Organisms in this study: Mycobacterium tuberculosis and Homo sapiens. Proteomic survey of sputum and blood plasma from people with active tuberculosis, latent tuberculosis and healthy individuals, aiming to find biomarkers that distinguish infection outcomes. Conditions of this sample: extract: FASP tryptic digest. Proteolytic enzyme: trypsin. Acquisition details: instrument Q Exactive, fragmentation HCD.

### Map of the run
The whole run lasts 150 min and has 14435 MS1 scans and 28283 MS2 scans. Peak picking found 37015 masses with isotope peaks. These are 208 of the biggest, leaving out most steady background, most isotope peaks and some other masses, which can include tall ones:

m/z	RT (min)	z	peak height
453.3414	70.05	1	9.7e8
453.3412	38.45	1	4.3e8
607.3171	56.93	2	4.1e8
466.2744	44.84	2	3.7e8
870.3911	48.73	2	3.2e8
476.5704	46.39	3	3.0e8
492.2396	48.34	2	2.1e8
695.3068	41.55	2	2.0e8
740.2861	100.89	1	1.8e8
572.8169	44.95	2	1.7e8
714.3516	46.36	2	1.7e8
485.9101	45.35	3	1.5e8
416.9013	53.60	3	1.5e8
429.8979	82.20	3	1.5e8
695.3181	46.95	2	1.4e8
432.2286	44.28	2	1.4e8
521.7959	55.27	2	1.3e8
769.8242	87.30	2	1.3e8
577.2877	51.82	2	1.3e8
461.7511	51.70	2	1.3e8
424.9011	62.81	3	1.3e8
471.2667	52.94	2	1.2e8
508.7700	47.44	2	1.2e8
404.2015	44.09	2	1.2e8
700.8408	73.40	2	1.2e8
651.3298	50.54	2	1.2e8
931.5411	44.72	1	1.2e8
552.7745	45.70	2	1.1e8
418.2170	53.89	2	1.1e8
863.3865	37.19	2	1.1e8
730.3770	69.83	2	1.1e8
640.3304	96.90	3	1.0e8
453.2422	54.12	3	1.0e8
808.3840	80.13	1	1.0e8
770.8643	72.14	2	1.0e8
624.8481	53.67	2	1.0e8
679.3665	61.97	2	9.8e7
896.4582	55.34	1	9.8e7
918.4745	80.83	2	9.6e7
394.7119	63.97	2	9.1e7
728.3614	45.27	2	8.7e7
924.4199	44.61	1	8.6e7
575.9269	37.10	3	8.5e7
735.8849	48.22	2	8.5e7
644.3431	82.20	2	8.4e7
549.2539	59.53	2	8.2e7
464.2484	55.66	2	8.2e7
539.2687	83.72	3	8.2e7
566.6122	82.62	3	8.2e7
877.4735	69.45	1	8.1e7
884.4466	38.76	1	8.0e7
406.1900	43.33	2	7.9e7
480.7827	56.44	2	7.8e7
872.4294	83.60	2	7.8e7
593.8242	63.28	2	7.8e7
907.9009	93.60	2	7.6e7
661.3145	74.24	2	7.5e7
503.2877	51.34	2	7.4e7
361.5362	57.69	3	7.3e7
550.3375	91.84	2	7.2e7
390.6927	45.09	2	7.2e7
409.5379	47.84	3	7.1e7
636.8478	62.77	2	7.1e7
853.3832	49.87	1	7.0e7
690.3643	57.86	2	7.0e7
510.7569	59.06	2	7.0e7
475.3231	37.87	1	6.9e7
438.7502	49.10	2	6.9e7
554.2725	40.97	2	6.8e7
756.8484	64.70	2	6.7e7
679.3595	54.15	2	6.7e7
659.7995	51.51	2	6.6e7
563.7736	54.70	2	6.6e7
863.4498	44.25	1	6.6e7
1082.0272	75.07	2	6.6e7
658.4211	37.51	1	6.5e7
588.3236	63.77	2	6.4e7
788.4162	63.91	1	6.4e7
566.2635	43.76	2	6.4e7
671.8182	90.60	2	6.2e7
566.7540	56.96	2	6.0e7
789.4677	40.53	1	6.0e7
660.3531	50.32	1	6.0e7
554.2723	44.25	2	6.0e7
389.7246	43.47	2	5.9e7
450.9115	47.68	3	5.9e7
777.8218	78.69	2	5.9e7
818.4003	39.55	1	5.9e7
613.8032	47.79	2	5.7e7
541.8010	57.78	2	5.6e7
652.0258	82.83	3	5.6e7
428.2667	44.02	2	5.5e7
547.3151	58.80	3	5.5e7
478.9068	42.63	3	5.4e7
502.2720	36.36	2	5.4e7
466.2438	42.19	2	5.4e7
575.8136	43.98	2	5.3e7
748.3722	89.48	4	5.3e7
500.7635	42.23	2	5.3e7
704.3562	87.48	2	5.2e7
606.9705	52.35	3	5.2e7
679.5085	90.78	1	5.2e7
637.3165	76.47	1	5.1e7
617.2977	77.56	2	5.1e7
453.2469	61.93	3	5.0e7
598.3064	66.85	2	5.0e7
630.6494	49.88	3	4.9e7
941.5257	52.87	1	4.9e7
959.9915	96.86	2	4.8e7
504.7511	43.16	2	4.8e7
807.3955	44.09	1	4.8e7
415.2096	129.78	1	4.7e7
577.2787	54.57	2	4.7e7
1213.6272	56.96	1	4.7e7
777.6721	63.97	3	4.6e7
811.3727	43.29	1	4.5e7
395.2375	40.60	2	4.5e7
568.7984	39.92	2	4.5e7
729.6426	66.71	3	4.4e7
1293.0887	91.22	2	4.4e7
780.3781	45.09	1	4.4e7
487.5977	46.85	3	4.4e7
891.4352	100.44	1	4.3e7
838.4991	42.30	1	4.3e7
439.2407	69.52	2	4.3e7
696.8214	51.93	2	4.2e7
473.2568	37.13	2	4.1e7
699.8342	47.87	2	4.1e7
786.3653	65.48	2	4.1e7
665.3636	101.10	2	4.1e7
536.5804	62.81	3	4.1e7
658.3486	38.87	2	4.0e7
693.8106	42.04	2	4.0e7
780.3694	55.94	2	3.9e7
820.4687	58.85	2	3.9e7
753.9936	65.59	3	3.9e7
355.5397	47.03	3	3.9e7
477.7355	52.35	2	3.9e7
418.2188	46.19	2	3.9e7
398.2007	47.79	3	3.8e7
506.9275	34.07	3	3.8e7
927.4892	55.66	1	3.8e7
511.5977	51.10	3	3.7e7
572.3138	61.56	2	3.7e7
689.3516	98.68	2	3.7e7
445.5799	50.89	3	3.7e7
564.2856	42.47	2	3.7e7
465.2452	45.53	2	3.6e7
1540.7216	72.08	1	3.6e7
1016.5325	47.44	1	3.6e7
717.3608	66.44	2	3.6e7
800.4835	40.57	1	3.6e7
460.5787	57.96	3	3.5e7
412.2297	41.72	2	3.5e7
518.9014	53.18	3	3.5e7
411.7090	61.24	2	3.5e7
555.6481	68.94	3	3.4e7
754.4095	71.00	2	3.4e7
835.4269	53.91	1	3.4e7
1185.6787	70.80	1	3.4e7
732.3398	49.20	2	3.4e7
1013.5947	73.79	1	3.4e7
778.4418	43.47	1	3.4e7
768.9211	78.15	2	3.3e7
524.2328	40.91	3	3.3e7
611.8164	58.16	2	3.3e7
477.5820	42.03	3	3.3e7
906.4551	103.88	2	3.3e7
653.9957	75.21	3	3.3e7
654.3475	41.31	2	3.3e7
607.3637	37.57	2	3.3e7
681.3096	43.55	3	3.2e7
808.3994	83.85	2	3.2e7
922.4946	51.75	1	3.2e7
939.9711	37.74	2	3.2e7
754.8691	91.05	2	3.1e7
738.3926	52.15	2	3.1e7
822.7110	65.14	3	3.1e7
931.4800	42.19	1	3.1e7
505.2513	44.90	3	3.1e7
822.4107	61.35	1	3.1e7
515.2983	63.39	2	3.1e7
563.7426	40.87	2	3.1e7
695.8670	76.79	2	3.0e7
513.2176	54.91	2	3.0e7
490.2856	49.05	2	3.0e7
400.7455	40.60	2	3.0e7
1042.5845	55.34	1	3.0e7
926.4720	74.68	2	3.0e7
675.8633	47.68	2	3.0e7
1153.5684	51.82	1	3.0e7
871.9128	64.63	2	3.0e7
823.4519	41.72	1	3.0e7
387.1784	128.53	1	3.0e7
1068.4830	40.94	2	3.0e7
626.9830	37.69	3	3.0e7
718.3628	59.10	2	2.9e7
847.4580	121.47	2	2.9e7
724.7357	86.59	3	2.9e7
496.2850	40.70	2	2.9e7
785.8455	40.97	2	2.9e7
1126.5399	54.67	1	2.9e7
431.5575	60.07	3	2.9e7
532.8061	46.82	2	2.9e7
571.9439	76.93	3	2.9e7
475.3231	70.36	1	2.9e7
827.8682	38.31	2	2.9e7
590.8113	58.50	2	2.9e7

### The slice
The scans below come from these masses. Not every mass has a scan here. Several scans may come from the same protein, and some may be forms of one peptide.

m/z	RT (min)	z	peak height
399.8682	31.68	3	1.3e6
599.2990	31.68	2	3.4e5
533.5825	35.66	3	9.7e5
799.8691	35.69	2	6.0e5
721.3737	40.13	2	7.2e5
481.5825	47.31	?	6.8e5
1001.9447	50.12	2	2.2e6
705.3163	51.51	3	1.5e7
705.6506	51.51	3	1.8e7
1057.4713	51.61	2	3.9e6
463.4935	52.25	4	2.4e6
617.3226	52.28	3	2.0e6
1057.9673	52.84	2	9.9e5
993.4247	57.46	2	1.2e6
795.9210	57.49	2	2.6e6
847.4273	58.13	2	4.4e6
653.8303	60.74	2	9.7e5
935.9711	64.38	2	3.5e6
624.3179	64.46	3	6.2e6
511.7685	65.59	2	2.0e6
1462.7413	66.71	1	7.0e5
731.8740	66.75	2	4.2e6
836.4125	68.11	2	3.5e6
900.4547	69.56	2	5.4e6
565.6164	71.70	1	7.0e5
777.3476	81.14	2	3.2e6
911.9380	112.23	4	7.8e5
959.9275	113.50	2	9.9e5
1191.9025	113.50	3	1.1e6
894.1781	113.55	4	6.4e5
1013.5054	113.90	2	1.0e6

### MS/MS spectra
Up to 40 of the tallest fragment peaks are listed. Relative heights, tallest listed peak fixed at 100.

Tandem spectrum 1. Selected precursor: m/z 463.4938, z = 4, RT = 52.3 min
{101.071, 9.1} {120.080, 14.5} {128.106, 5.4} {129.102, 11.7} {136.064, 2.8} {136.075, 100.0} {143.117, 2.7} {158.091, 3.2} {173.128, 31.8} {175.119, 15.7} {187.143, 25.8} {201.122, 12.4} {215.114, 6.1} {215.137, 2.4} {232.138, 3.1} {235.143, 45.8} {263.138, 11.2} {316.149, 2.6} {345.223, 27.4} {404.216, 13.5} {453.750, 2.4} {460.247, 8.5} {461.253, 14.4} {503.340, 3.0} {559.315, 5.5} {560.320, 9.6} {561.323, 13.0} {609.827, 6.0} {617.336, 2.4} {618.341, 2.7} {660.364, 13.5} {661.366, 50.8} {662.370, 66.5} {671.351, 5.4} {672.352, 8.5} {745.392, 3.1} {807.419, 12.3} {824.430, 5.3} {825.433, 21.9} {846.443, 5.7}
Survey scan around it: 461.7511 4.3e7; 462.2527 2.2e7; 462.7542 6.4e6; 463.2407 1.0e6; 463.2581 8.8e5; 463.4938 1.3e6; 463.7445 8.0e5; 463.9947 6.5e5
Best match: TVTINCPFKTENAQKR selected as M+1 (confidence 90%)
From: Polymeric immunoglobulin receptor (PIGR, P01833)
Matched peaks:
101.07 Q immonium
120.08 F immonium
158.09 y1-NH3
173.13 a2
175.12 y1
201.12 b2
609.83 y10(2+)
745.39 y6
825.43 y14(2+)
846.44 y7

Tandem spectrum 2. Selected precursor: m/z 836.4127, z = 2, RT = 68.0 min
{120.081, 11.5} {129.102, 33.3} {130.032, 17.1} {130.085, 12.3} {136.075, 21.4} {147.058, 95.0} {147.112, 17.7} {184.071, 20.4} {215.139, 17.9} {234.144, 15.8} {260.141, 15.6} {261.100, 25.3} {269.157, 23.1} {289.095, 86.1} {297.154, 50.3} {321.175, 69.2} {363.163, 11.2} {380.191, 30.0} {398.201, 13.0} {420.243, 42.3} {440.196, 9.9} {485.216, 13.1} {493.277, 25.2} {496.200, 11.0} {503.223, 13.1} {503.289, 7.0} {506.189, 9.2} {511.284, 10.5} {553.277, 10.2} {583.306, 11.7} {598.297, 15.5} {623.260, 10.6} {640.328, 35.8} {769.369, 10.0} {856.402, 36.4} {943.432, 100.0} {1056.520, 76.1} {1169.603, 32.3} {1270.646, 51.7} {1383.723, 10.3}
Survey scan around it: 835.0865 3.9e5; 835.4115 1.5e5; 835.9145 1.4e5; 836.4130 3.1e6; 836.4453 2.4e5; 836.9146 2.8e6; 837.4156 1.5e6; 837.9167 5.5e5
Best match: GGC(+71.04)ITLISSEGYVSSK (confidence 70%)
From: Polymeric immunoglobulin receptor (PIGR, P01833), if the peptide is right
Matched peaks:
129.10 y1-H2O
130.09 y1-NH3
136.08 Y immonium
147.11 y1
215.14 int. IT
234.14 y2
261.10 a3
289.10 b3
321.18 y3
420.24 y4
485.22 b5-H2O
503.22 b5
583.31 y5
598.30 b6-H2O
640.33 y6
769.37 y7
856.40 y8
943.43 y9
1056.52 y10
1169.60 y11
1270.65 y12
1383.72 y13

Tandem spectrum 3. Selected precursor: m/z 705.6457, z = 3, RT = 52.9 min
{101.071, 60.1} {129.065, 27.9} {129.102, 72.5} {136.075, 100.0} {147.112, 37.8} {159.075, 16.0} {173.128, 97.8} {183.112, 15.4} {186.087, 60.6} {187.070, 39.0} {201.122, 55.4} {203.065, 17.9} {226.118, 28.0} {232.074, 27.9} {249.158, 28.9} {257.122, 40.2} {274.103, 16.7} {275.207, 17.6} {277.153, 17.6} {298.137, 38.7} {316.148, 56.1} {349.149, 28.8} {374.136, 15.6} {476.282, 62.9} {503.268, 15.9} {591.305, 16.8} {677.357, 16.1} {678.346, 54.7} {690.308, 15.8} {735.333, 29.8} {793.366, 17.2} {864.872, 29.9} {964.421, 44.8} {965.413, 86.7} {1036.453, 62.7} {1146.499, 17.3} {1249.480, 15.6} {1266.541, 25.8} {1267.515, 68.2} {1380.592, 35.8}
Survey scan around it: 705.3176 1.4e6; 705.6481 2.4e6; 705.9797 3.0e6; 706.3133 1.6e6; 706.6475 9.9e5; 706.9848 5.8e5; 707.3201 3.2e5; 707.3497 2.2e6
Best match: LSDAGQYLCQAGDDSN(+0.98)SNKK (confidence 90%) / LSDAGQYLCQAGDDSNSN(+0.98)KK (confidence 10%)
Localization is not certain.
From: Polymeric immunoglobulin receptor (PIGR, P01833)
Matched peaks (first sequence):
101.07 Q immonium
129.07 int. AG
129.10 y1-H2O
136.08 Y immonium
147.11 y1
159.08 int. DA-CO
173.13 a2
183.11 b2-H2O
186.09 int. GQ
187.07 int. DA
201.12 b2
203.07 int. SD
232.07 int. CQ
249.16 int. YL-CO
257.12 int. AGQ
274.10 int. SDA
275.21 y2
277.15 int. YL
298.14 b3-H2O
316.15 b3
349.15 int. GQY
476.28 y4
591.31 y5
678.35 y6
735.33 b7
793.37 y7
864.87 y16(2+)
965.41 y9
1036.45 y10
1146.50 y11-H2O
1267.52 y12
1380.59 y13

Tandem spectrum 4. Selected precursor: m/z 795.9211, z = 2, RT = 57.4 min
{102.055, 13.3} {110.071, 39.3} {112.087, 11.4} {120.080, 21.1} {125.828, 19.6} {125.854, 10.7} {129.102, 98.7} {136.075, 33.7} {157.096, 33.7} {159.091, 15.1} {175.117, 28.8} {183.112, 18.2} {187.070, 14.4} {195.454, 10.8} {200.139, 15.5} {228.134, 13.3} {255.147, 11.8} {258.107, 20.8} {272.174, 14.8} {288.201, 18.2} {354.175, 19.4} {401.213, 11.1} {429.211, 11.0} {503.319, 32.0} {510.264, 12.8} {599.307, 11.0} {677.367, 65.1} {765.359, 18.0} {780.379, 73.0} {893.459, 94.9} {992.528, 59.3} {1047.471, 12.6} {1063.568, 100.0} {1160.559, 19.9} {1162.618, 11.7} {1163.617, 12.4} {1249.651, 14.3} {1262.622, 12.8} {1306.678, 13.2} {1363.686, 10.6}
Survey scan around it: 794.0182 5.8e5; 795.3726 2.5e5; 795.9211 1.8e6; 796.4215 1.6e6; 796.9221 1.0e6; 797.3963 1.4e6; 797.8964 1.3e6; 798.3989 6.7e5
Best match: GVAGGSVAVLCPYNRK (confidence 99%)
From: Polymeric immunoglobulin receptor (PIGR, P01833)
Matched peaks:
112.09 R-NH3 immonium
129.10 a2
136.08 Y immonium
157.10 b2
200.14 a3
228.13 b3
401.21 a6
429.21 b6
510.26 b7-H2O
599.31 b8
677.37 y5
780.38 y6
893.46 y7
992.53 y8
1063.57 y9
1162.62 y10
1163.62 y10+i
1249.65 y11
1306.68 y12
1363.69 y13

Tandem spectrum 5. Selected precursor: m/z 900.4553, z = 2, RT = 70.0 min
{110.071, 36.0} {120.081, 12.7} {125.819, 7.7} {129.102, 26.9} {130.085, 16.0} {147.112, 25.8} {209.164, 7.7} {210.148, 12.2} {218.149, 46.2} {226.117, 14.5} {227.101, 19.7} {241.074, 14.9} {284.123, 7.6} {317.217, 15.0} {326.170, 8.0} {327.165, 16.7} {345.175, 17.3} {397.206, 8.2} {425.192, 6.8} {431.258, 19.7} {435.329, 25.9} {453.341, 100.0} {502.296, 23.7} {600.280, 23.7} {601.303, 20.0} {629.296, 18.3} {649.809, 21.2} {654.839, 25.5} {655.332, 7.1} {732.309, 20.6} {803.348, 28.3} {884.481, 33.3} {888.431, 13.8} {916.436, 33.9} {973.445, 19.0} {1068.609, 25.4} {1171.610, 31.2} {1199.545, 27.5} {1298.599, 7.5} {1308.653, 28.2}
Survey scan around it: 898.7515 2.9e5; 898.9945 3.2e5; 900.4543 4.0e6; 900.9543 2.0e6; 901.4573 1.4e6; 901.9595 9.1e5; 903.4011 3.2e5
Best match: GSVTFHCALGPEVANVAK (confidence 99%)
From: Polymeric immunoglobulin receptor (PIGR, P01833)
Matched peaks:
110.07 H immonium
120.08 F immonium
129.10 y1-H2O
130.09 y1-NH3
147.11 y1
218.15 y2
226.12 b3-H2O
227.10 int. PE
241.07 int. HC
284.12 int. GPE
317.22 y3
326.17 int. PEV
327.17 b4-H2O
345.18 b4
397.21 int. LGPE
425.19 int. HCAL
431.26 y4
502.30 y5
600.28 b12(2+)
601.30 a6
629.30 b6
649.81 b13(2+)
654.84 y13(2+)
732.31 b7
803.35 b8
884.48 y9
888.43 a9
916.44 b9
973.45 b10
1068.61 y11
1171.61 y12
1199.55 b12
1298.60 b13
1308.65 y13

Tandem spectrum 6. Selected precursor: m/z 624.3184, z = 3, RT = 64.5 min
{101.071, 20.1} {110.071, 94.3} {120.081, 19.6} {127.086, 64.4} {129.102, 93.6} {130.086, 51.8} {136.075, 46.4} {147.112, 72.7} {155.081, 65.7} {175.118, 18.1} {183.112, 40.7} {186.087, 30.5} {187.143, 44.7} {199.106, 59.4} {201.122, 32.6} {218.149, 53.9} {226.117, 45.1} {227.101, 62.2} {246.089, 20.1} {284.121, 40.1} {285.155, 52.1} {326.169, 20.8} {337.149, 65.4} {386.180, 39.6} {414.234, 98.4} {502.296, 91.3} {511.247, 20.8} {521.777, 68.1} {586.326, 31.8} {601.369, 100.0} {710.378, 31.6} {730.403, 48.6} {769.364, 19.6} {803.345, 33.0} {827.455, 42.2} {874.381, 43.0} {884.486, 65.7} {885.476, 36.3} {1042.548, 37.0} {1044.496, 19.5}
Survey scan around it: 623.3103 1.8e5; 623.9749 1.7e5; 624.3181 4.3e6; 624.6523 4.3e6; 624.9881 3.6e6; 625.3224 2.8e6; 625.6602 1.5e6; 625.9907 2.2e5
Compared with scan 5, this peptide measures about 71.04 Da heavier. Shared peaks include that scan's y1, y2, y5 and y9. Shifted by that mass: that scan's b7 to 803.35, b8 to 874.38, b10 to 1044.50.
Best match: GSVTFHC(+71.04)ALGPEVANVAK (confidence 70%)
From: Polymeric immunoglobulin receptor (PIGR, P01833), if the peptide is right
Matched peaks:
110.07 H immonium
120.08 F immonium
127.09 int. GP-CO
129.10 y1-H2O
130.09 y1-NH3
147.11 y1
155.08 int. GP
186.09 int. AN
199.11 int. PE-CO
201.12 y2-NH3
218.15 y2
226.12 b3-H2O
227.10 int. PE
246.09 int. C(+71.04)A
284.12 int. GPE
285.16 int. VAN
326.17 int. PEV
386.18 int. TFH
414.23 y8(2+)
502.30 y5
511.25 int. PEVAN
601.37 y6
730.40 y7
769.36 b15-NH3(2+)
803.35 b7
827.46 y8
874.38 b8
884.49 y9
1044.50 b10

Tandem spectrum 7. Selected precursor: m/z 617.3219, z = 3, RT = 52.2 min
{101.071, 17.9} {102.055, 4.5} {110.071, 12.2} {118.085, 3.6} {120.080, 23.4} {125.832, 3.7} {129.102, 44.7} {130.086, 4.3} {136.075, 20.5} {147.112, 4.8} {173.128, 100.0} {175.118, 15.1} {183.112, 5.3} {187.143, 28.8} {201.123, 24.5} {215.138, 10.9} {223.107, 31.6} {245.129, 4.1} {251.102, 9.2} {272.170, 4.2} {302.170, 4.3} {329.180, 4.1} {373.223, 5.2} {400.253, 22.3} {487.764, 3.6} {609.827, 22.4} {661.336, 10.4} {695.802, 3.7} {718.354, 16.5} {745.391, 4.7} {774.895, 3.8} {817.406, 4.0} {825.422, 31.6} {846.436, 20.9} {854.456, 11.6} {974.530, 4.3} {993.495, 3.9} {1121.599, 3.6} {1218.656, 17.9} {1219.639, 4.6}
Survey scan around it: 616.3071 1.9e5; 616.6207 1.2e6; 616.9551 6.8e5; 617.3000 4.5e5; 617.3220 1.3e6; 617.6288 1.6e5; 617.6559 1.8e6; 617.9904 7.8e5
Best match: TVTINCPFKTENAQKR (confidence 99%)
From: Polymeric immunoglobulin receptor (PIGR, P01833)
Matched peaks:
101.07 Q immonium
102.06 E immonium
120.08 F immonium
173.13 a2
175.12 y1
183.11 b2-H2O
187.14 int. TI-CO
201.12 b2
215.14 int. TI
245.13 int. PF
302.17 b3
329.18 int. TIN
373.22 int. PFK
487.76 y8(2+)
609.83 y10(2+)
661.34 y11(2+)
718.35 y12(2+)
745.39 y6
774.90 y13(2+)
825.42 y14(2+)
846.44 y7
974.53 y8
1121.60 y9
1218.66 y10

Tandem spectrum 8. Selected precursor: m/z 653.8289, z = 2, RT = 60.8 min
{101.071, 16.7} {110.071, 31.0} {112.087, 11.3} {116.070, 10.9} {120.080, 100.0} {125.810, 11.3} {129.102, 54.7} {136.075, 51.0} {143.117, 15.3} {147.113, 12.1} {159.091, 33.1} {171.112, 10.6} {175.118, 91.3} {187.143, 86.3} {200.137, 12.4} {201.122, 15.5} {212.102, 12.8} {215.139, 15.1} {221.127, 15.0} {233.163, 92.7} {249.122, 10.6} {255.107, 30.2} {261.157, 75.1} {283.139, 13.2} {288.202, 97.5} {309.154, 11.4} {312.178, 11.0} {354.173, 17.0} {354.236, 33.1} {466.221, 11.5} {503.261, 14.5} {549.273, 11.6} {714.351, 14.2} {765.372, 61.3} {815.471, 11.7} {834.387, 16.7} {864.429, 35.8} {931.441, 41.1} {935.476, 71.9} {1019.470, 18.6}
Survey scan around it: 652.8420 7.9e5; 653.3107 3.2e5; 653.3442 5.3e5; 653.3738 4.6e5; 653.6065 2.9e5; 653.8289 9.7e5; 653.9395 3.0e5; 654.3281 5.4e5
Best match: AGGSVAVLCPYNR (confidence 90%)
From: Polymeric immunoglobulin receptor (PIGR, P01833)
Matched peaks:
101.07 a2
112.09 R-NH3 immonium
136.08 Y immonium
175.12 y1
255.11 b4-H2O
354.17 b5-H2O
549.27 y4
765.37 y6
864.43 y7
935.48 y8

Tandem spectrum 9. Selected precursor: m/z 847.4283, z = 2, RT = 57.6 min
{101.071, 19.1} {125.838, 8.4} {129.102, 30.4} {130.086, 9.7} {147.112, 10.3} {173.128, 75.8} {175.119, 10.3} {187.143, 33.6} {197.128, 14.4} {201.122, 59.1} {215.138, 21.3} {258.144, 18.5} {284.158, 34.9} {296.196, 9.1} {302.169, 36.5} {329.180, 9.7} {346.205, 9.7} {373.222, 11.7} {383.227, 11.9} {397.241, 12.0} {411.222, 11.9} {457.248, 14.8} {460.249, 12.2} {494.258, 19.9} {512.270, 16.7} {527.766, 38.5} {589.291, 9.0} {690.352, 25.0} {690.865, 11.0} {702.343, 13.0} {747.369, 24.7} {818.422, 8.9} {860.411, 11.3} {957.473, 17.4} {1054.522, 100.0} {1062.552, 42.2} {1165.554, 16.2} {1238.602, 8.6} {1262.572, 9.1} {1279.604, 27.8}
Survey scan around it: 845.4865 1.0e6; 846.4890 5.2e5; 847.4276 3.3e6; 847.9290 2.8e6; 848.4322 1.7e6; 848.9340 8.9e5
Compared with scan 7, the neutral mass is about 156.10 Da lighter. The peaks in common include scan 7's b2 and b3. Shifted by that mass, divided by the ion's charge: scan 7's y6 to 589.29 (y5 here), y10 to 1062.55 (y9 here), y14(2+) to 747.37 (y13(2+) here).
Best match: TVTINCPFKTENAQK (confidence 99%)
From: Polymeric immunoglobulin receptor (PIGR, P01833)
Matched peaks:
101.07 Q immonium
129.10 y1-H2O
130.09 y1-NH3
147.11 y1
173.13 a2
187.14 int. TI-CO
197.13 int. TI-H2O
201.12 b2
215.14 int. TI
258.14 y2-NH3
284.16 b3-H2O
302.17 b3
329.18 y3-NH3
346.21 y3
373.22 int. PFK
397.24 b4-H2O
460.25 y4
512.27 b5-NH3
589.29 y5
747.37 y13(2+)
1062.55 y9
1165.55 y10
1262.57 y11-NH3
1279.60 y11

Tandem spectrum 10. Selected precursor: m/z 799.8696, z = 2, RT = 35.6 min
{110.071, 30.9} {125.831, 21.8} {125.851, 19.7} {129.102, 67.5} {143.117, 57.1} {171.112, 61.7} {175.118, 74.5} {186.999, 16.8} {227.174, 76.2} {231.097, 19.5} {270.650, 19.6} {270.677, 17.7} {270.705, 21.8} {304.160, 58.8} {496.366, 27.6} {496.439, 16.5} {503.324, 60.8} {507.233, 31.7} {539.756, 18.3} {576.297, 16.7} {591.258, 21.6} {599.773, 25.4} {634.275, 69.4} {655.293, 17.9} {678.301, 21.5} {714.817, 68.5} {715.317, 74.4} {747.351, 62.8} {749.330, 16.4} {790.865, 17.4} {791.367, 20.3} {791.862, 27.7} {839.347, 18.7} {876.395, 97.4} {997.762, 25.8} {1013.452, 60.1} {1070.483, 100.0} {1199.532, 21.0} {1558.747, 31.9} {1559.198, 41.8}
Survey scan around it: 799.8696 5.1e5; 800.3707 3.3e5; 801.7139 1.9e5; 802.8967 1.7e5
Best match: AVTEQGHELSNEER (confidence 99%)
From: 14-3-3 protein beta/alpha (YWHAB, P31946)
Matched peaks:
110.07 H immonium
143.12 a2
171.11 b2
175.12 y1
231.10 int. TE
304.16 y2
507.23 y8(2+)
591.26 y10-NH3(2+)
599.77 y10(2+)
634.28 y5
655.29 y11-H2O(2+)
714.82 y12(2+)
715.32 y12(2+)+i
747.35 y6
790.87 prec-H2O(2+)
791.37 prec-NH3(2+)
791.86 prec-NH3(2+)+i
876.40 y7
1013.45 y8
1070.48 y9

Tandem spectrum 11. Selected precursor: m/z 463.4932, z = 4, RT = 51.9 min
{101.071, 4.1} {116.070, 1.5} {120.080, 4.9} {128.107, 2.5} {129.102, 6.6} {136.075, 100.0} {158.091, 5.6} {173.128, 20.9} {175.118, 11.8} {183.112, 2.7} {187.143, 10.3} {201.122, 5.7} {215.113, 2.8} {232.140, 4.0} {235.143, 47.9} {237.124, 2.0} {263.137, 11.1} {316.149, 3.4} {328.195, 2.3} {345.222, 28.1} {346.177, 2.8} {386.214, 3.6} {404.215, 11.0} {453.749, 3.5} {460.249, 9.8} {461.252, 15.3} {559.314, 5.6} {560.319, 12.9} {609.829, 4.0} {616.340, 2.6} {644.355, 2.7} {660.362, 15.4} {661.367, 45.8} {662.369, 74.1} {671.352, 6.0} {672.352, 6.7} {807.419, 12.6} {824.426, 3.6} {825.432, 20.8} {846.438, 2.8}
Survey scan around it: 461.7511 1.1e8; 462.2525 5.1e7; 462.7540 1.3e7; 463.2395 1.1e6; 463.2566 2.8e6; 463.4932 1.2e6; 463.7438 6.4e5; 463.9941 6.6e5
Best match: TVTINCPFKTENAQKR selected as M+1 (confidence 90%)
From: Polymeric immunoglobulin receptor (PIGR, P01833)
Matched peaks:
101.07 Q immonium
120.08 F immonium
158.09 y1-NH3
173.13 a2
175.12 y1
183.11 b2-H2O
201.12 b2
609.83 y10(2+)
846.44 y7

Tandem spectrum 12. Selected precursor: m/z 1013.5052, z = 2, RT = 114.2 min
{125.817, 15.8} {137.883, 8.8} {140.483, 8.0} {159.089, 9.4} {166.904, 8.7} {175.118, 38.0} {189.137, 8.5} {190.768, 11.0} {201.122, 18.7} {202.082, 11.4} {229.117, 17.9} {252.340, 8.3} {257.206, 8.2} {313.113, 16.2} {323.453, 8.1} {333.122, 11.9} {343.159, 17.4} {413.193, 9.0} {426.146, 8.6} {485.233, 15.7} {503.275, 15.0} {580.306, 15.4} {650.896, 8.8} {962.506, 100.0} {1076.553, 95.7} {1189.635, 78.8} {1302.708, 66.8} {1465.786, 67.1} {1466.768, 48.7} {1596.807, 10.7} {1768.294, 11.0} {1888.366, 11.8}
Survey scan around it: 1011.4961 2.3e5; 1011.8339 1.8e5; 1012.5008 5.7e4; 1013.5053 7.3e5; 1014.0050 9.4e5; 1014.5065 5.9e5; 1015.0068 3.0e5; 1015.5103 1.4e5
Best match: VENSMYIINPWVYLER (confidence 99%)
From: Protein LEG1 homolog (LEG1, Q6P5S2)
Matched peaks:
159.09 W immonium
175.12 y1
201.12 a2
202.08 int. NS
229.12 b2
333.12 int. NSM
343.16 b3
580.31 y4
962.51 y7
1076.55 y8
1189.64 y9
1302.71 y10
1465.79 y11
1596.81 y12

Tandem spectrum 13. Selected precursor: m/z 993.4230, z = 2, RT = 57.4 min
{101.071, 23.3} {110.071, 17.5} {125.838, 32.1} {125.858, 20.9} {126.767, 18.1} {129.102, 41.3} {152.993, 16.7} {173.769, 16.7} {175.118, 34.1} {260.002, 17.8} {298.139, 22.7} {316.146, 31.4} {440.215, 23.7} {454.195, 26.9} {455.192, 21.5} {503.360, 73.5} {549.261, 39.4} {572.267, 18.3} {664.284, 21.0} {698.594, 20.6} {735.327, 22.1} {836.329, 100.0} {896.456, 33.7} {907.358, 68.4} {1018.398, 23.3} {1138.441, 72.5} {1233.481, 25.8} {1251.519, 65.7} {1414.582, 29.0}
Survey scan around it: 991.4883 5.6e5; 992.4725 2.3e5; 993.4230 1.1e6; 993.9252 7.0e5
Relative to scan 3, the neutral mass is about 129.08 Da lighter. The peaks in common include scan 3's b3 and b7. Shifted by that mass: that scan's y6 to 549.26 (y5 here), y7 to 664.28 (y6 here), y9 to 836.33 (y8 here), y10 to 907.36 (y9 here), y12 to 1138.44 (y11 here).
Best match: LSDAGQYLCQAGDDSNSNK (confidence 90%)
From: Polymeric immunoglobulin receptor (PIGR, P01833)
Matched peaks:
101.07 Q immonium
129.10 y1-H2O
298.14 b3-H2O
316.15 b3
454.20 y9(2+)
549.26 y5
572.27 b6
664.28 y6
735.33 b7
836.33 y8
907.36 y9
1018.40 y10-NH3
1138.44 y11
1251.52 y12
1414.58 y13

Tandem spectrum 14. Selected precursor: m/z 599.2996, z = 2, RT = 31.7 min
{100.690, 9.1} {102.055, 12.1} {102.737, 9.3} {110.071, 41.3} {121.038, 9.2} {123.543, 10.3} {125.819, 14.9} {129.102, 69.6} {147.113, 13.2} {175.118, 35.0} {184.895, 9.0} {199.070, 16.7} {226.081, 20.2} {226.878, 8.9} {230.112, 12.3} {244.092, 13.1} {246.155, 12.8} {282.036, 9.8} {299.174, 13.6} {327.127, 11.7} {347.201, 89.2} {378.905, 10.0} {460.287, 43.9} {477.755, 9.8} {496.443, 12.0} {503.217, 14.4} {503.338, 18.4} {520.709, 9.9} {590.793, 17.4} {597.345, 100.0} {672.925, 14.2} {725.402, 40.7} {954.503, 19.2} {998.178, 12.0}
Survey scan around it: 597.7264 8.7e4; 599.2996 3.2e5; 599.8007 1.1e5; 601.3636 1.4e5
Best match: ENTQQHITAR (confidence 99%)
From: Cathepsin G (CTSG, P08311)
Matched peaks:
102.06 a1
110.07 H immonium
175.12 y1
226.08 b2-H2O
230.11 int. TQ
244.09 b2
246.16 y2
299.17 y5(2+)
327.13 b3-H2O
347.20 y3
460.29 y4
477.76 y8(2+)
590.79 prec-NH3(2+)
597.35 y5
725.40 y6
954.50 y8

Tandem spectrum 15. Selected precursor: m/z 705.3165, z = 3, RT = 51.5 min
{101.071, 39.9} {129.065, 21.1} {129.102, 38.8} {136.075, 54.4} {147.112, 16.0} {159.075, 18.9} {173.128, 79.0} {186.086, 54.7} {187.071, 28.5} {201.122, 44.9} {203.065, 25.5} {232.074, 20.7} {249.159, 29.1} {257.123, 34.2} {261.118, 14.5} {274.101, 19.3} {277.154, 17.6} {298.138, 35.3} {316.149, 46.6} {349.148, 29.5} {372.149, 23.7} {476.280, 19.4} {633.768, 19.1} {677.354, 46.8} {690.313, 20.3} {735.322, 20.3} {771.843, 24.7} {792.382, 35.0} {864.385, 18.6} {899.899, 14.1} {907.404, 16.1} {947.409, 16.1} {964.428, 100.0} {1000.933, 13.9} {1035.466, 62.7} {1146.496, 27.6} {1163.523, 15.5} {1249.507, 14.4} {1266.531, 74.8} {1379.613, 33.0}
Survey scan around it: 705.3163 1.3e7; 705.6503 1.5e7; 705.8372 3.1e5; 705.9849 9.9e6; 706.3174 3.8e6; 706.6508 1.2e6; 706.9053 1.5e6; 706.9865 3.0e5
Compared with scan 3, this peptide measures about 0.99 Da lighter. Shared peaks include that scan's b2, b3, b7, y1 and y4. Shifted by that mass: that scan's y6 to 677.35, y7 to 792.38, y9 to 964.43, y10 to 1035.47, y12 to 1266.53.
Best match: LSDAGQYLCQAGDDSNSNKK (confidence 99%)
From: Polymeric immunoglobulin receptor (PIGR, P01833)
Matched peaks:
101.07 Q immonium
129.07 int. AG
129.10 y1-H2O
136.08 Y immonium
147.11 y1
159.08 int. DA-CO
173.13 a2
186.09 int. GQ
187.07 int. DA
201.12 b2
203.07 int. SD
232.07 int. CQ
249.16 int. YL-CO
257.12 int. AGQ
274.10 int. SDA
277.15 int. YL
298.14 b3-H2O
316.15 b3
349.15 int. GQY
372.15 int. DAGQ
476.28 y4
633.77 y12(2+)
677.35 y6
690.31 y13(2+)
735.32 b7
771.84 y14(2+)
792.38 y7
864.39 y16(2+)
899.90 y17(2+)
907.40 y8
947.41 y9-NH3
964.43 y9
1000.93 y19(2+)
1035.47 y10
1146.50 y11-NH3
1163.52 y11
1249.51 y12-NH3
1266.53 y12
1379.61 y13

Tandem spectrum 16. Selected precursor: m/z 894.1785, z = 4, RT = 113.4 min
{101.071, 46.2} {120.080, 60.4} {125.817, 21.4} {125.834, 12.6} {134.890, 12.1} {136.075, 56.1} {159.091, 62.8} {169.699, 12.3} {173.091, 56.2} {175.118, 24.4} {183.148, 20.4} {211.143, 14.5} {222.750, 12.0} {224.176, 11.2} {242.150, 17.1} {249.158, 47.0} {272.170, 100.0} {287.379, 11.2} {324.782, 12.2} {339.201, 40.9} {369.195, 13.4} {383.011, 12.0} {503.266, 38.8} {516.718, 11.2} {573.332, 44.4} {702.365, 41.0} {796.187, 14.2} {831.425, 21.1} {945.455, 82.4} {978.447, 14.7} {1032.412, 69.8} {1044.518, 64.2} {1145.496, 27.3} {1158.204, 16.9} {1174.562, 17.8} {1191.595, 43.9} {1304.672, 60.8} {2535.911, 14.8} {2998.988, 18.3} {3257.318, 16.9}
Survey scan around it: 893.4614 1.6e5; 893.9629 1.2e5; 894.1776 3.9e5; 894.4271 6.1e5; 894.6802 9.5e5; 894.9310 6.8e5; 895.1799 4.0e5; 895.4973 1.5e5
Best match: YLCGAHSDGQLQEGSPIQAWQLFVNEESTIPR (confidence 90%)
From: Polymeric immunoglobulin receptor (PIGR, P01833)
Matched peaks:
101.07 Q immonium
120.08 F immonium
136.08 Y immonium
159.09 W immonium
175.12 y1
183.15 int. PI-CO
211.14 int. PI
242.15 int. QL
249.16 a2
272.17 y2
339.20 int. PIQ
516.72 b10(2+)
573.33 y5
702.37 y6
831.43 y7
945.46 y8
978.45 b19(2+)
1032.41 b10
1044.52 y9
1145.50 b11
1174.56 y10-NH3
1191.60 y10
1304.67 y11

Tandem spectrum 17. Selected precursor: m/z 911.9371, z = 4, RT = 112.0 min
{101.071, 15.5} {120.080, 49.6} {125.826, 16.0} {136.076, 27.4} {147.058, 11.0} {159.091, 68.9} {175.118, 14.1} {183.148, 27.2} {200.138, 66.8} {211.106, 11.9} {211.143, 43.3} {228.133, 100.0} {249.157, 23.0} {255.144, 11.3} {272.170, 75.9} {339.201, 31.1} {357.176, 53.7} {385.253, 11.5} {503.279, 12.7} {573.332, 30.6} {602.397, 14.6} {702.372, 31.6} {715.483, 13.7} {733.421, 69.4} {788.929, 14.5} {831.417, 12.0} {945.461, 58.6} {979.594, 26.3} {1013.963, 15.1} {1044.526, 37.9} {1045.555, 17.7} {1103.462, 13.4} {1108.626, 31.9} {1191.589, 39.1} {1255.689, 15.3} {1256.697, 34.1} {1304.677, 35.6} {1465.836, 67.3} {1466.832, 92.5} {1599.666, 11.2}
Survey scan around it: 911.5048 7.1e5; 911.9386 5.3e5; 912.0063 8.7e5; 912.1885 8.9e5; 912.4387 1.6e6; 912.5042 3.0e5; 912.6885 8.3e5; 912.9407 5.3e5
Best match: YLC(+71.04)GAHSDGQLQEGSPIQAWQLFVNEESTIPR (confidence 35%)
From: Polymeric immunoglobulin receptor (PIGR, P01833), if the peptide is right
Matched peaks:
101.07 Q immonium
120.08 F immonium
136.08 Y immonium
159.09 W immonium
175.12 y1
183.15 int. PI-CO
211.14 int. PI
249.16 a2
255.14 y2-NH3
272.17 y2
339.20 int. PIQ
385.25 y3
573.33 y5
702.37 y6
831.42 y7
945.46 y8
1013.96 b19(2+)
1044.53 y9
1191.59 y10
1304.68 y11
1599.67 b15-H2O

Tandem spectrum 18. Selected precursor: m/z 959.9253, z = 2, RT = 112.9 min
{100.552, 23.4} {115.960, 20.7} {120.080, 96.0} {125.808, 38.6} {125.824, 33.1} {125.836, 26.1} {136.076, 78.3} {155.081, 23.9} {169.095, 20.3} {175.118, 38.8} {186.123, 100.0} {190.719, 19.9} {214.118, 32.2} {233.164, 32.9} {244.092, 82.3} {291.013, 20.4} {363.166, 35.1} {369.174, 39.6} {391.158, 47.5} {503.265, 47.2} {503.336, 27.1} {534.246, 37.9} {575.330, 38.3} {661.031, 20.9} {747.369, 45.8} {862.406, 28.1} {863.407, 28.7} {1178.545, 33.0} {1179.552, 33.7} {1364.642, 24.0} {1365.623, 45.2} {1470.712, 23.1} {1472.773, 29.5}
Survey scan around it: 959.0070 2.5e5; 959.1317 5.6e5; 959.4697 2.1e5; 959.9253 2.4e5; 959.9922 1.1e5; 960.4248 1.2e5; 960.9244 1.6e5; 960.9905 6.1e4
Best match: DAGFYWCLTN(+0.98)GDTLWR (confidence 99%)
From: Polymeric immunoglobulin receptor (PIGR, P01833)
Matched peaks:
120.08 F immonium
136.08 Y immonium
175.12 y1
244.09 b3
363.17 a4
391.16 b4
575.33 y4
747.37 y6
862.41 y7
863.41 y7+i
1179.55 y10
1365.62 y11

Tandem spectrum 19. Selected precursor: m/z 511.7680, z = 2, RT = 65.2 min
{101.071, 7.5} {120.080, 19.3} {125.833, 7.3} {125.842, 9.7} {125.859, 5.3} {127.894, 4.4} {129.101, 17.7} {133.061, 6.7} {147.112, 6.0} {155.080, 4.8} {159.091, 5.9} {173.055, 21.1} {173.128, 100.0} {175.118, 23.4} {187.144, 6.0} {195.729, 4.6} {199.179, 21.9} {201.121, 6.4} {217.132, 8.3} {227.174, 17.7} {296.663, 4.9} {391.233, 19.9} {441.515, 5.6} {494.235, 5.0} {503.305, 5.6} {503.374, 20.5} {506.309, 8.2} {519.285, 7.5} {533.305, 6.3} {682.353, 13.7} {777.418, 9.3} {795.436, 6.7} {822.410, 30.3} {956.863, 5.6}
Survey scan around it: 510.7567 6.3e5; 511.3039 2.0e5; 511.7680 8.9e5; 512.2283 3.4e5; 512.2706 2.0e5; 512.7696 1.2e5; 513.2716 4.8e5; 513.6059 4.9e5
Against scan 9, this peptide measures about 671.32 Da lighter. Shared peaks include that scan's b2 and y1. Shifted by that mass: that scan's y9 to 391.23 (y3 here), y10 to 494.24 (y4 here).
Best match: TVTINCPFK (confidence 95%)
From: Polymeric immunoglobulin receptor (PIGR, P01833)
Matched peaks:
120.08 F immonium
129.10 y1-H2O
147.11 y1
173.13 a2
201.12 b2
391.23 y3
494.24 y4
822.41 y7

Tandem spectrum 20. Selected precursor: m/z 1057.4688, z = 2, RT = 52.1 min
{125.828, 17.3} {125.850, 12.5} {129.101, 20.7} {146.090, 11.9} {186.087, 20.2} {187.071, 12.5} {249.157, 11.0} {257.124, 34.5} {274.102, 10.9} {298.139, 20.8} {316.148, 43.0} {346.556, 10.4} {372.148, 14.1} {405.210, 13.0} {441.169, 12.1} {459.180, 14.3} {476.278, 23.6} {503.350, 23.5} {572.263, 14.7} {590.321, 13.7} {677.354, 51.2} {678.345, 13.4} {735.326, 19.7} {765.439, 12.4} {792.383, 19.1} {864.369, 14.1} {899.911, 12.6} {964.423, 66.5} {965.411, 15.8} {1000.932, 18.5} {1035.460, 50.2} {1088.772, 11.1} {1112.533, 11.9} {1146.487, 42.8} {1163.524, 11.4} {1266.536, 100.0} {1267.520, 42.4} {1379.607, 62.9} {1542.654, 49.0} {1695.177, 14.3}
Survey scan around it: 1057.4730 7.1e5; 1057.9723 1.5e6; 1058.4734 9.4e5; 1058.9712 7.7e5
Same neutral mass as scan 15, at another charge. Shared peaks include that scan's y9, y10, y11, y12, y13, y16(2+), y17(2+) and y19(2+).
Best match: LSDAGQYLCQAGDDSNSNKK (confidence 99%)
From: Polymeric immunoglobulin receptor (PIGR, P01833)
Matched peaks:
129.10 y1-H2O
186.09 int. GQ
187.07 int. DA
257.12 int. AGQ
274.10 int. SDA
298.14 b3-H2O
316.15 b3
372.15 int. DAGQ
405.21 int. QYL
476.28 y4
572.26 b6
590.32 y5
677.35 y6
735.33 b7
792.38 y7
864.37 y16(2+)
899.91 y17(2+)
964.42 y9
1000.93 y19(2+)
1035.46 y10
1146.49 y11-NH3
1163.52 y11
1266.54 y12
1379.61 y13
1542.65 y14

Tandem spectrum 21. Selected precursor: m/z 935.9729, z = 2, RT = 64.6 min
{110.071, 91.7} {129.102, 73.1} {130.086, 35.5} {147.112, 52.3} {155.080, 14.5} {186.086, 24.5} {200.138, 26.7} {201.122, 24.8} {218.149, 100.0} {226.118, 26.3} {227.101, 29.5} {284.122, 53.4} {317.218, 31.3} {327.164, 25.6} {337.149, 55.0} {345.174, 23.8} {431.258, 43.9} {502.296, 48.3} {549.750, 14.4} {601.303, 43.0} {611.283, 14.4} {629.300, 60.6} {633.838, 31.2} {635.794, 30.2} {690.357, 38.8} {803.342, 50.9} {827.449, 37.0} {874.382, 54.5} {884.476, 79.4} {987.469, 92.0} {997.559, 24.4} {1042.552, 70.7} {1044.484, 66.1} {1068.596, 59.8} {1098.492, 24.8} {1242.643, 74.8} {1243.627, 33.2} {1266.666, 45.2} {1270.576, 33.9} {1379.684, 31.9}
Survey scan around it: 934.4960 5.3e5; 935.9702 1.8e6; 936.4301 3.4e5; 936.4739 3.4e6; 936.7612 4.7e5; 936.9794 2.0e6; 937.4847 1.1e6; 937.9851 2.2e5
Relative to scan 5, the neutral mass is about 71.04 Da heavier. The peaks in common include that scan's b6, y1, y2, y3, y4, y5, y9 and y11. Shifted by that mass: scan 5's b7 to 803.34, b8 to 874.38, b9 to 987.47, b10 to 1044.48, b12 to 1270.58.
Best match: GSVTFHC(+71.04)ALGPEVANVAK (confidence 90%)
From: Polymeric immunoglobulin receptor (PIGR, P01833)
Matched peaks:
110.07 H immonium
129.10 y1-H2O
130.09 y1-NH3
147.11 y1
155.08 int. GP
186.09 int. AN
200.14 y2-H2O
201.12 y2-NH3
218.15 y2
226.12 b3-H2O
227.10 int. PE
284.12 int. GPE
317.22 y3
327.16 b4-H2O
345.17 b4
431.26 y4
502.30 y5
601.30 a6
611.28 b6-H2O
629.30 b6
635.79 b12(2+)
690.36 y13(2+)
803.34 b7
827.45 y8
874.38 b8
884.48 y9
987.47 b9
997.56 y10
1044.48 b10
1068.60 y11
1242.64 y12
1270.58 b12
1379.68 y13

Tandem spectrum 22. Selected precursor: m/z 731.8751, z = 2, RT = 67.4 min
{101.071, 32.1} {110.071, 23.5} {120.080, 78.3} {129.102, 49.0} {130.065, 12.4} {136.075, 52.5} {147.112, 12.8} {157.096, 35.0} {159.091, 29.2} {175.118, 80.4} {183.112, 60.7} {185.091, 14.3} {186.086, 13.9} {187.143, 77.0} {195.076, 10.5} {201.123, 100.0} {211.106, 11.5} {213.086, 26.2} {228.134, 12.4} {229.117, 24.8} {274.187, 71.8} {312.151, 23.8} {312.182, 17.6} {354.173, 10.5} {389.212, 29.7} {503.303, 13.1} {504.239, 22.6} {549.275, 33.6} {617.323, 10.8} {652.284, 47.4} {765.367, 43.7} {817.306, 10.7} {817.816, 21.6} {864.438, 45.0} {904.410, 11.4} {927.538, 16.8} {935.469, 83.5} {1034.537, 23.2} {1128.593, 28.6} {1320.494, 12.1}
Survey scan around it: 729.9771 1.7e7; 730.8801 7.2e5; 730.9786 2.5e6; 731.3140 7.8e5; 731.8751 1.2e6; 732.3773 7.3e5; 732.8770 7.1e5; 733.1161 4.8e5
Relative to scan 4, this peptide measures about 128.09 Da lighter. Shared peaks include scan 4's b2 and b3. Moved by the same mass: that scan's y5 to 549.28 (y4 here), y6 to 652.28 (y5 here), y7 to 765.37 (y6 here), y8 to 864.44 (y7 here), y9 to 935.47 (y8 here).
Best match: GVAGGSVAVLCPYNR (confidence 99%)
From: Polymeric immunoglobulin receptor (PIGR, P01833)
Matched peaks:
129.10 a2
136.08 Y immonium
157.10 b2
175.12 y1
186.09 int. AGG
228.13 b3
549.28 y4
652.28 y5
765.37 y6
864.44 y7
935.47 y8
1034.54 y9

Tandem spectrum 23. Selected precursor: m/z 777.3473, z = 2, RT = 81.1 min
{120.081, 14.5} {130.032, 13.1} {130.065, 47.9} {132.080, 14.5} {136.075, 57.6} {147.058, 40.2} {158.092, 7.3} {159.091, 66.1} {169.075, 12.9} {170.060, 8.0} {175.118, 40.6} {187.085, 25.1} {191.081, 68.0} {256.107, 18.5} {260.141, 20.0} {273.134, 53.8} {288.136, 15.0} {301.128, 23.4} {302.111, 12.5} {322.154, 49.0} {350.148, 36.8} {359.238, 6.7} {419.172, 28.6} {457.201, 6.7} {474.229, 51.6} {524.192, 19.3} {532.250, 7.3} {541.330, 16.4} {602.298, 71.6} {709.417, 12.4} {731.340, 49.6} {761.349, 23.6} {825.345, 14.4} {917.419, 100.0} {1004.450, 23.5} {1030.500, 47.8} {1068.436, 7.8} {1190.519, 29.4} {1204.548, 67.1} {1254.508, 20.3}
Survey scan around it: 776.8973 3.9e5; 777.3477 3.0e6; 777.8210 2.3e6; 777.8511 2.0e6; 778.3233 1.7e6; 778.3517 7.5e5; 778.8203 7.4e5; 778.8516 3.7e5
Best match: YWC(+71.04)LWEGAQNGR (confidence 90%)
From: Polymeric immunoglobulin receptor (PIGR, P01833)
Matched peaks:
136.08 Y immonium
158.09 y1-NH3
159.09 W immonium
175.12 y1
260.14 int. C(+71.04)L-CO
288.14 int. C(+71.04)L
322.15 a2
350.15 b2
524.19 b3
602.30 y6
731.34 y7
917.42 y8
1030.50 y9
1204.55 y10

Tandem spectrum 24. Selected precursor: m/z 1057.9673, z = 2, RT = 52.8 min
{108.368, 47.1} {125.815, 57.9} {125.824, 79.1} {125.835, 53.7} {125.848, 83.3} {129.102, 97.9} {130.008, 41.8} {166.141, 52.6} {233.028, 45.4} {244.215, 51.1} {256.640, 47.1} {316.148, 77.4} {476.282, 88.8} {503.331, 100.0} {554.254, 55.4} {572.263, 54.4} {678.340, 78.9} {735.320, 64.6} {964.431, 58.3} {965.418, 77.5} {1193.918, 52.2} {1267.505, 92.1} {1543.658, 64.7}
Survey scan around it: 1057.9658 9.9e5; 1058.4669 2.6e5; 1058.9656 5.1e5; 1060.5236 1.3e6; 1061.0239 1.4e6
The same neutral mass as scan 3, in a different charge state and at about the same time. The peaks in common include that scan's b3, b7, y4, y6, y9 and y12.
Best match: LSDAGQYLCQAGDDSN(+0.98)SNKK (confidence 90%)
From: Polymeric immunoglobulin receptor (PIGR, P01833)
Matched peaks:
129.10 y1-H2O
316.15 b3
476.28 y4
554.25 b6-H2O
572.26 b6
678.34 y6
735.32 b7
965.42 y9
1267.51 y12
1543.66 y14

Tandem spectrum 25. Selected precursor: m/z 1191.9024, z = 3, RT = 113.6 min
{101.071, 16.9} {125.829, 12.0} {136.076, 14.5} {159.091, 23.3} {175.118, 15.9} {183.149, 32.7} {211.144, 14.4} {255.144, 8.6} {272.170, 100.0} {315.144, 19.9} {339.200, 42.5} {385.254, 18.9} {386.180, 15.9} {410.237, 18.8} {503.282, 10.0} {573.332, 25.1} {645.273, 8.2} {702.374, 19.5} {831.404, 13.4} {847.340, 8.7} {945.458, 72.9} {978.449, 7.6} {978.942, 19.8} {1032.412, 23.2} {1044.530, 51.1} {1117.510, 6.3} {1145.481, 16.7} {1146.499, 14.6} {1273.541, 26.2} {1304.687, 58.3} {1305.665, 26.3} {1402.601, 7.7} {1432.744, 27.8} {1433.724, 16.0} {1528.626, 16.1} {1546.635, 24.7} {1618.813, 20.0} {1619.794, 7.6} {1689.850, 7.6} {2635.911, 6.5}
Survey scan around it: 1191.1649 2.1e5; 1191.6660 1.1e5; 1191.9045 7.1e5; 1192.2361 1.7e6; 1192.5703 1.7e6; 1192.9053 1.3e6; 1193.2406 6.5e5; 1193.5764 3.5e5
Same neutral mass as scan 16, in a different charge state and at about the same time. Recurring here: that scan's b19(2+), y1, y2, y5, y6, y8, y9 and y11.
Best match: YLCGAHSDGQLQEGSPIQAWQLFVNEESTIPR (confidence 99%)
From: Polymeric immunoglobulin receptor (PIGR, P01833)
Matched peaks:
101.07 Q immonium
136.08 Y immonium
159.09 W immonium
175.12 y1
183.15 int. PI-CO
211.14 int. PI
255.14 y2-NH3
272.17 y2
315.14 int. WQ
339.20 int. PIQ
385.25 y3
386.18 int. QAW
410.24 int. PIQA
573.33 y5
645.27 b6
702.37 y6
847.34 b8
945.46 y8
978.45 b19(2+)
1032.41 b10
1044.53 y9
1273.54 b12
1304.69 y11
1402.60 b13
1432.74 y12
1528.63 b15-H2O
1546.64 b15
1618.81 y13
1689.85 y14

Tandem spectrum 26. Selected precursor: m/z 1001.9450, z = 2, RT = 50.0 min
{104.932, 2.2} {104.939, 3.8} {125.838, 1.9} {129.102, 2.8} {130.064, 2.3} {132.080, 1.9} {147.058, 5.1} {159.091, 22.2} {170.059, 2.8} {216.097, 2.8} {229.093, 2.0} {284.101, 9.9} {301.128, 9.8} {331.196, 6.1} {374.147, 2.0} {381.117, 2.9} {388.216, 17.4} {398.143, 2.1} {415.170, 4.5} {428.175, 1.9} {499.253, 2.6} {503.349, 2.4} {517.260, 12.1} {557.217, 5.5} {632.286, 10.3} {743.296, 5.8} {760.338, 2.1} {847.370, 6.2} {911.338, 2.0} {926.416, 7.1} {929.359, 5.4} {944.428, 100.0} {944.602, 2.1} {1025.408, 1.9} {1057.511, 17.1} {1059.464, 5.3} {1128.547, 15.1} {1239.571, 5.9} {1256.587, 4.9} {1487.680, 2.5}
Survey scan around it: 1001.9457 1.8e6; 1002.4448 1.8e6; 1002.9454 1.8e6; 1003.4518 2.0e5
Best match: WNNTGCQALPSQDEGPSKA (confidence 60%)
From: Polymeric immunoglobulin receptor (PIGR, P01833), if the peptide is right
Matched peaks:
159.09 W immonium
284.10 b2-NH3
301.13 b2
398.14 b3-NH3
415.17 b3
428.18 int. PSQD
557.22 int. PSQDE
1128.55 y11
1487.68 y15

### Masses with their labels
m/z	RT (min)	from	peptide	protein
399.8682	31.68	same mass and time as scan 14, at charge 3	ENTQQHITAR	CTSG
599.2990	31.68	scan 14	ENTQQHITAR	CTSG
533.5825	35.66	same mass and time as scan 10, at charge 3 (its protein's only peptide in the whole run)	AVTEQGHELSNEER	YWHAB (rests on one peptide)
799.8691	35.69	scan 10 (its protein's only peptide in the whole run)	AVTEQGHELSNEER	YWHAB (rests on one peptide)
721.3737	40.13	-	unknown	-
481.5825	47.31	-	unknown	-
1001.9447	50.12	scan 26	WNNTGCQALPSQDEGPSKA (uncertain)	PIGR, if the peptide is right
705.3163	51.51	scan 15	LSDAGQYLCQAGDDSNSNKK	PIGR
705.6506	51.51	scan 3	LSDAGQYLCQAGDDSN(+0.98)SNKK (site uncertain)	PIGR
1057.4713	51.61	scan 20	LSDAGQYLCQAGDDSNSNKK	PIGR
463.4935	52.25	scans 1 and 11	TVTINCPFKTENAQKR selected as M+1	PIGR
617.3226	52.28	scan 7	TVTINCPFKTENAQKR	PIGR
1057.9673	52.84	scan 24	LSDAGQYLCQAGDDSN(+0.98)SNKK	PIGR
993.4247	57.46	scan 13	LSDAGQYLCQAGDDSNSNK	PIGR
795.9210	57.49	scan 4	GVAGGSVAVLCPYNRK	PIGR
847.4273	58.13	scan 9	TVTINCPFKTENAQK	PIGR
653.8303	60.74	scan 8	AGGSVAVLCPYNR	PIGR
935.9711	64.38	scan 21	GSVTFHC(+71.04)ALGPEVANVAK	PIGR
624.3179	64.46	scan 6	GSVTFHC(+71.04)ALGPEVANVAK (uncertain)	PIGR, if the peptide is right
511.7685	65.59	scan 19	TVTINCPFK	PIGR
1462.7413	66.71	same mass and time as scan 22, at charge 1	GVAGGSVAVLCPYNR	PIGR
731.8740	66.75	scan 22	GVAGGSVAVLCPYNR	PIGR
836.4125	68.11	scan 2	GGC(+71.04)ITLISSEGYVSSK (uncertain)	PIGR, if the peptide is right
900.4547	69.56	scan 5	GSVTFHCALGPEVANVAK	PIGR
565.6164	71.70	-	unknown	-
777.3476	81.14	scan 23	YWC(+71.04)LWEGAQNGR	PIGR
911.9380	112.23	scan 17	YLC(+71.04)GAHSDGQLQEGSPIQAWQLFVNEESTIPR (only a guess)	PIGR, if the peptide is right
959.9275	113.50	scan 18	DAGFYWCLTN(+0.98)GDTLWR	PIGR
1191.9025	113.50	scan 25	YLCGAHSDGQLQEGSPIQAWQLFVNEESTIPR	PIGR
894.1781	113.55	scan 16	YLCGAHSDGQLQEGSPIQAWQLFVNEESTIPR	PIGR
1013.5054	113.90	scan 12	VENSMYIINPWVYLER	LEG1

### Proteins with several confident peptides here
- Scans 1, 3, 4, 5, 7, 8, 9, 11, 13, 15, 16, 18, 19, 20, 21, 22, 23, 24 and 25: 12 peptides of Polymeric immunoglobulin receptor (PIGR, P01833). These scans cover residues 147-162, 212-231, 251-268, 323-354, 361-376, 383-394 and 435-450 of its 764 residues. Scans 2, 6, 17 and 26 may belong here too.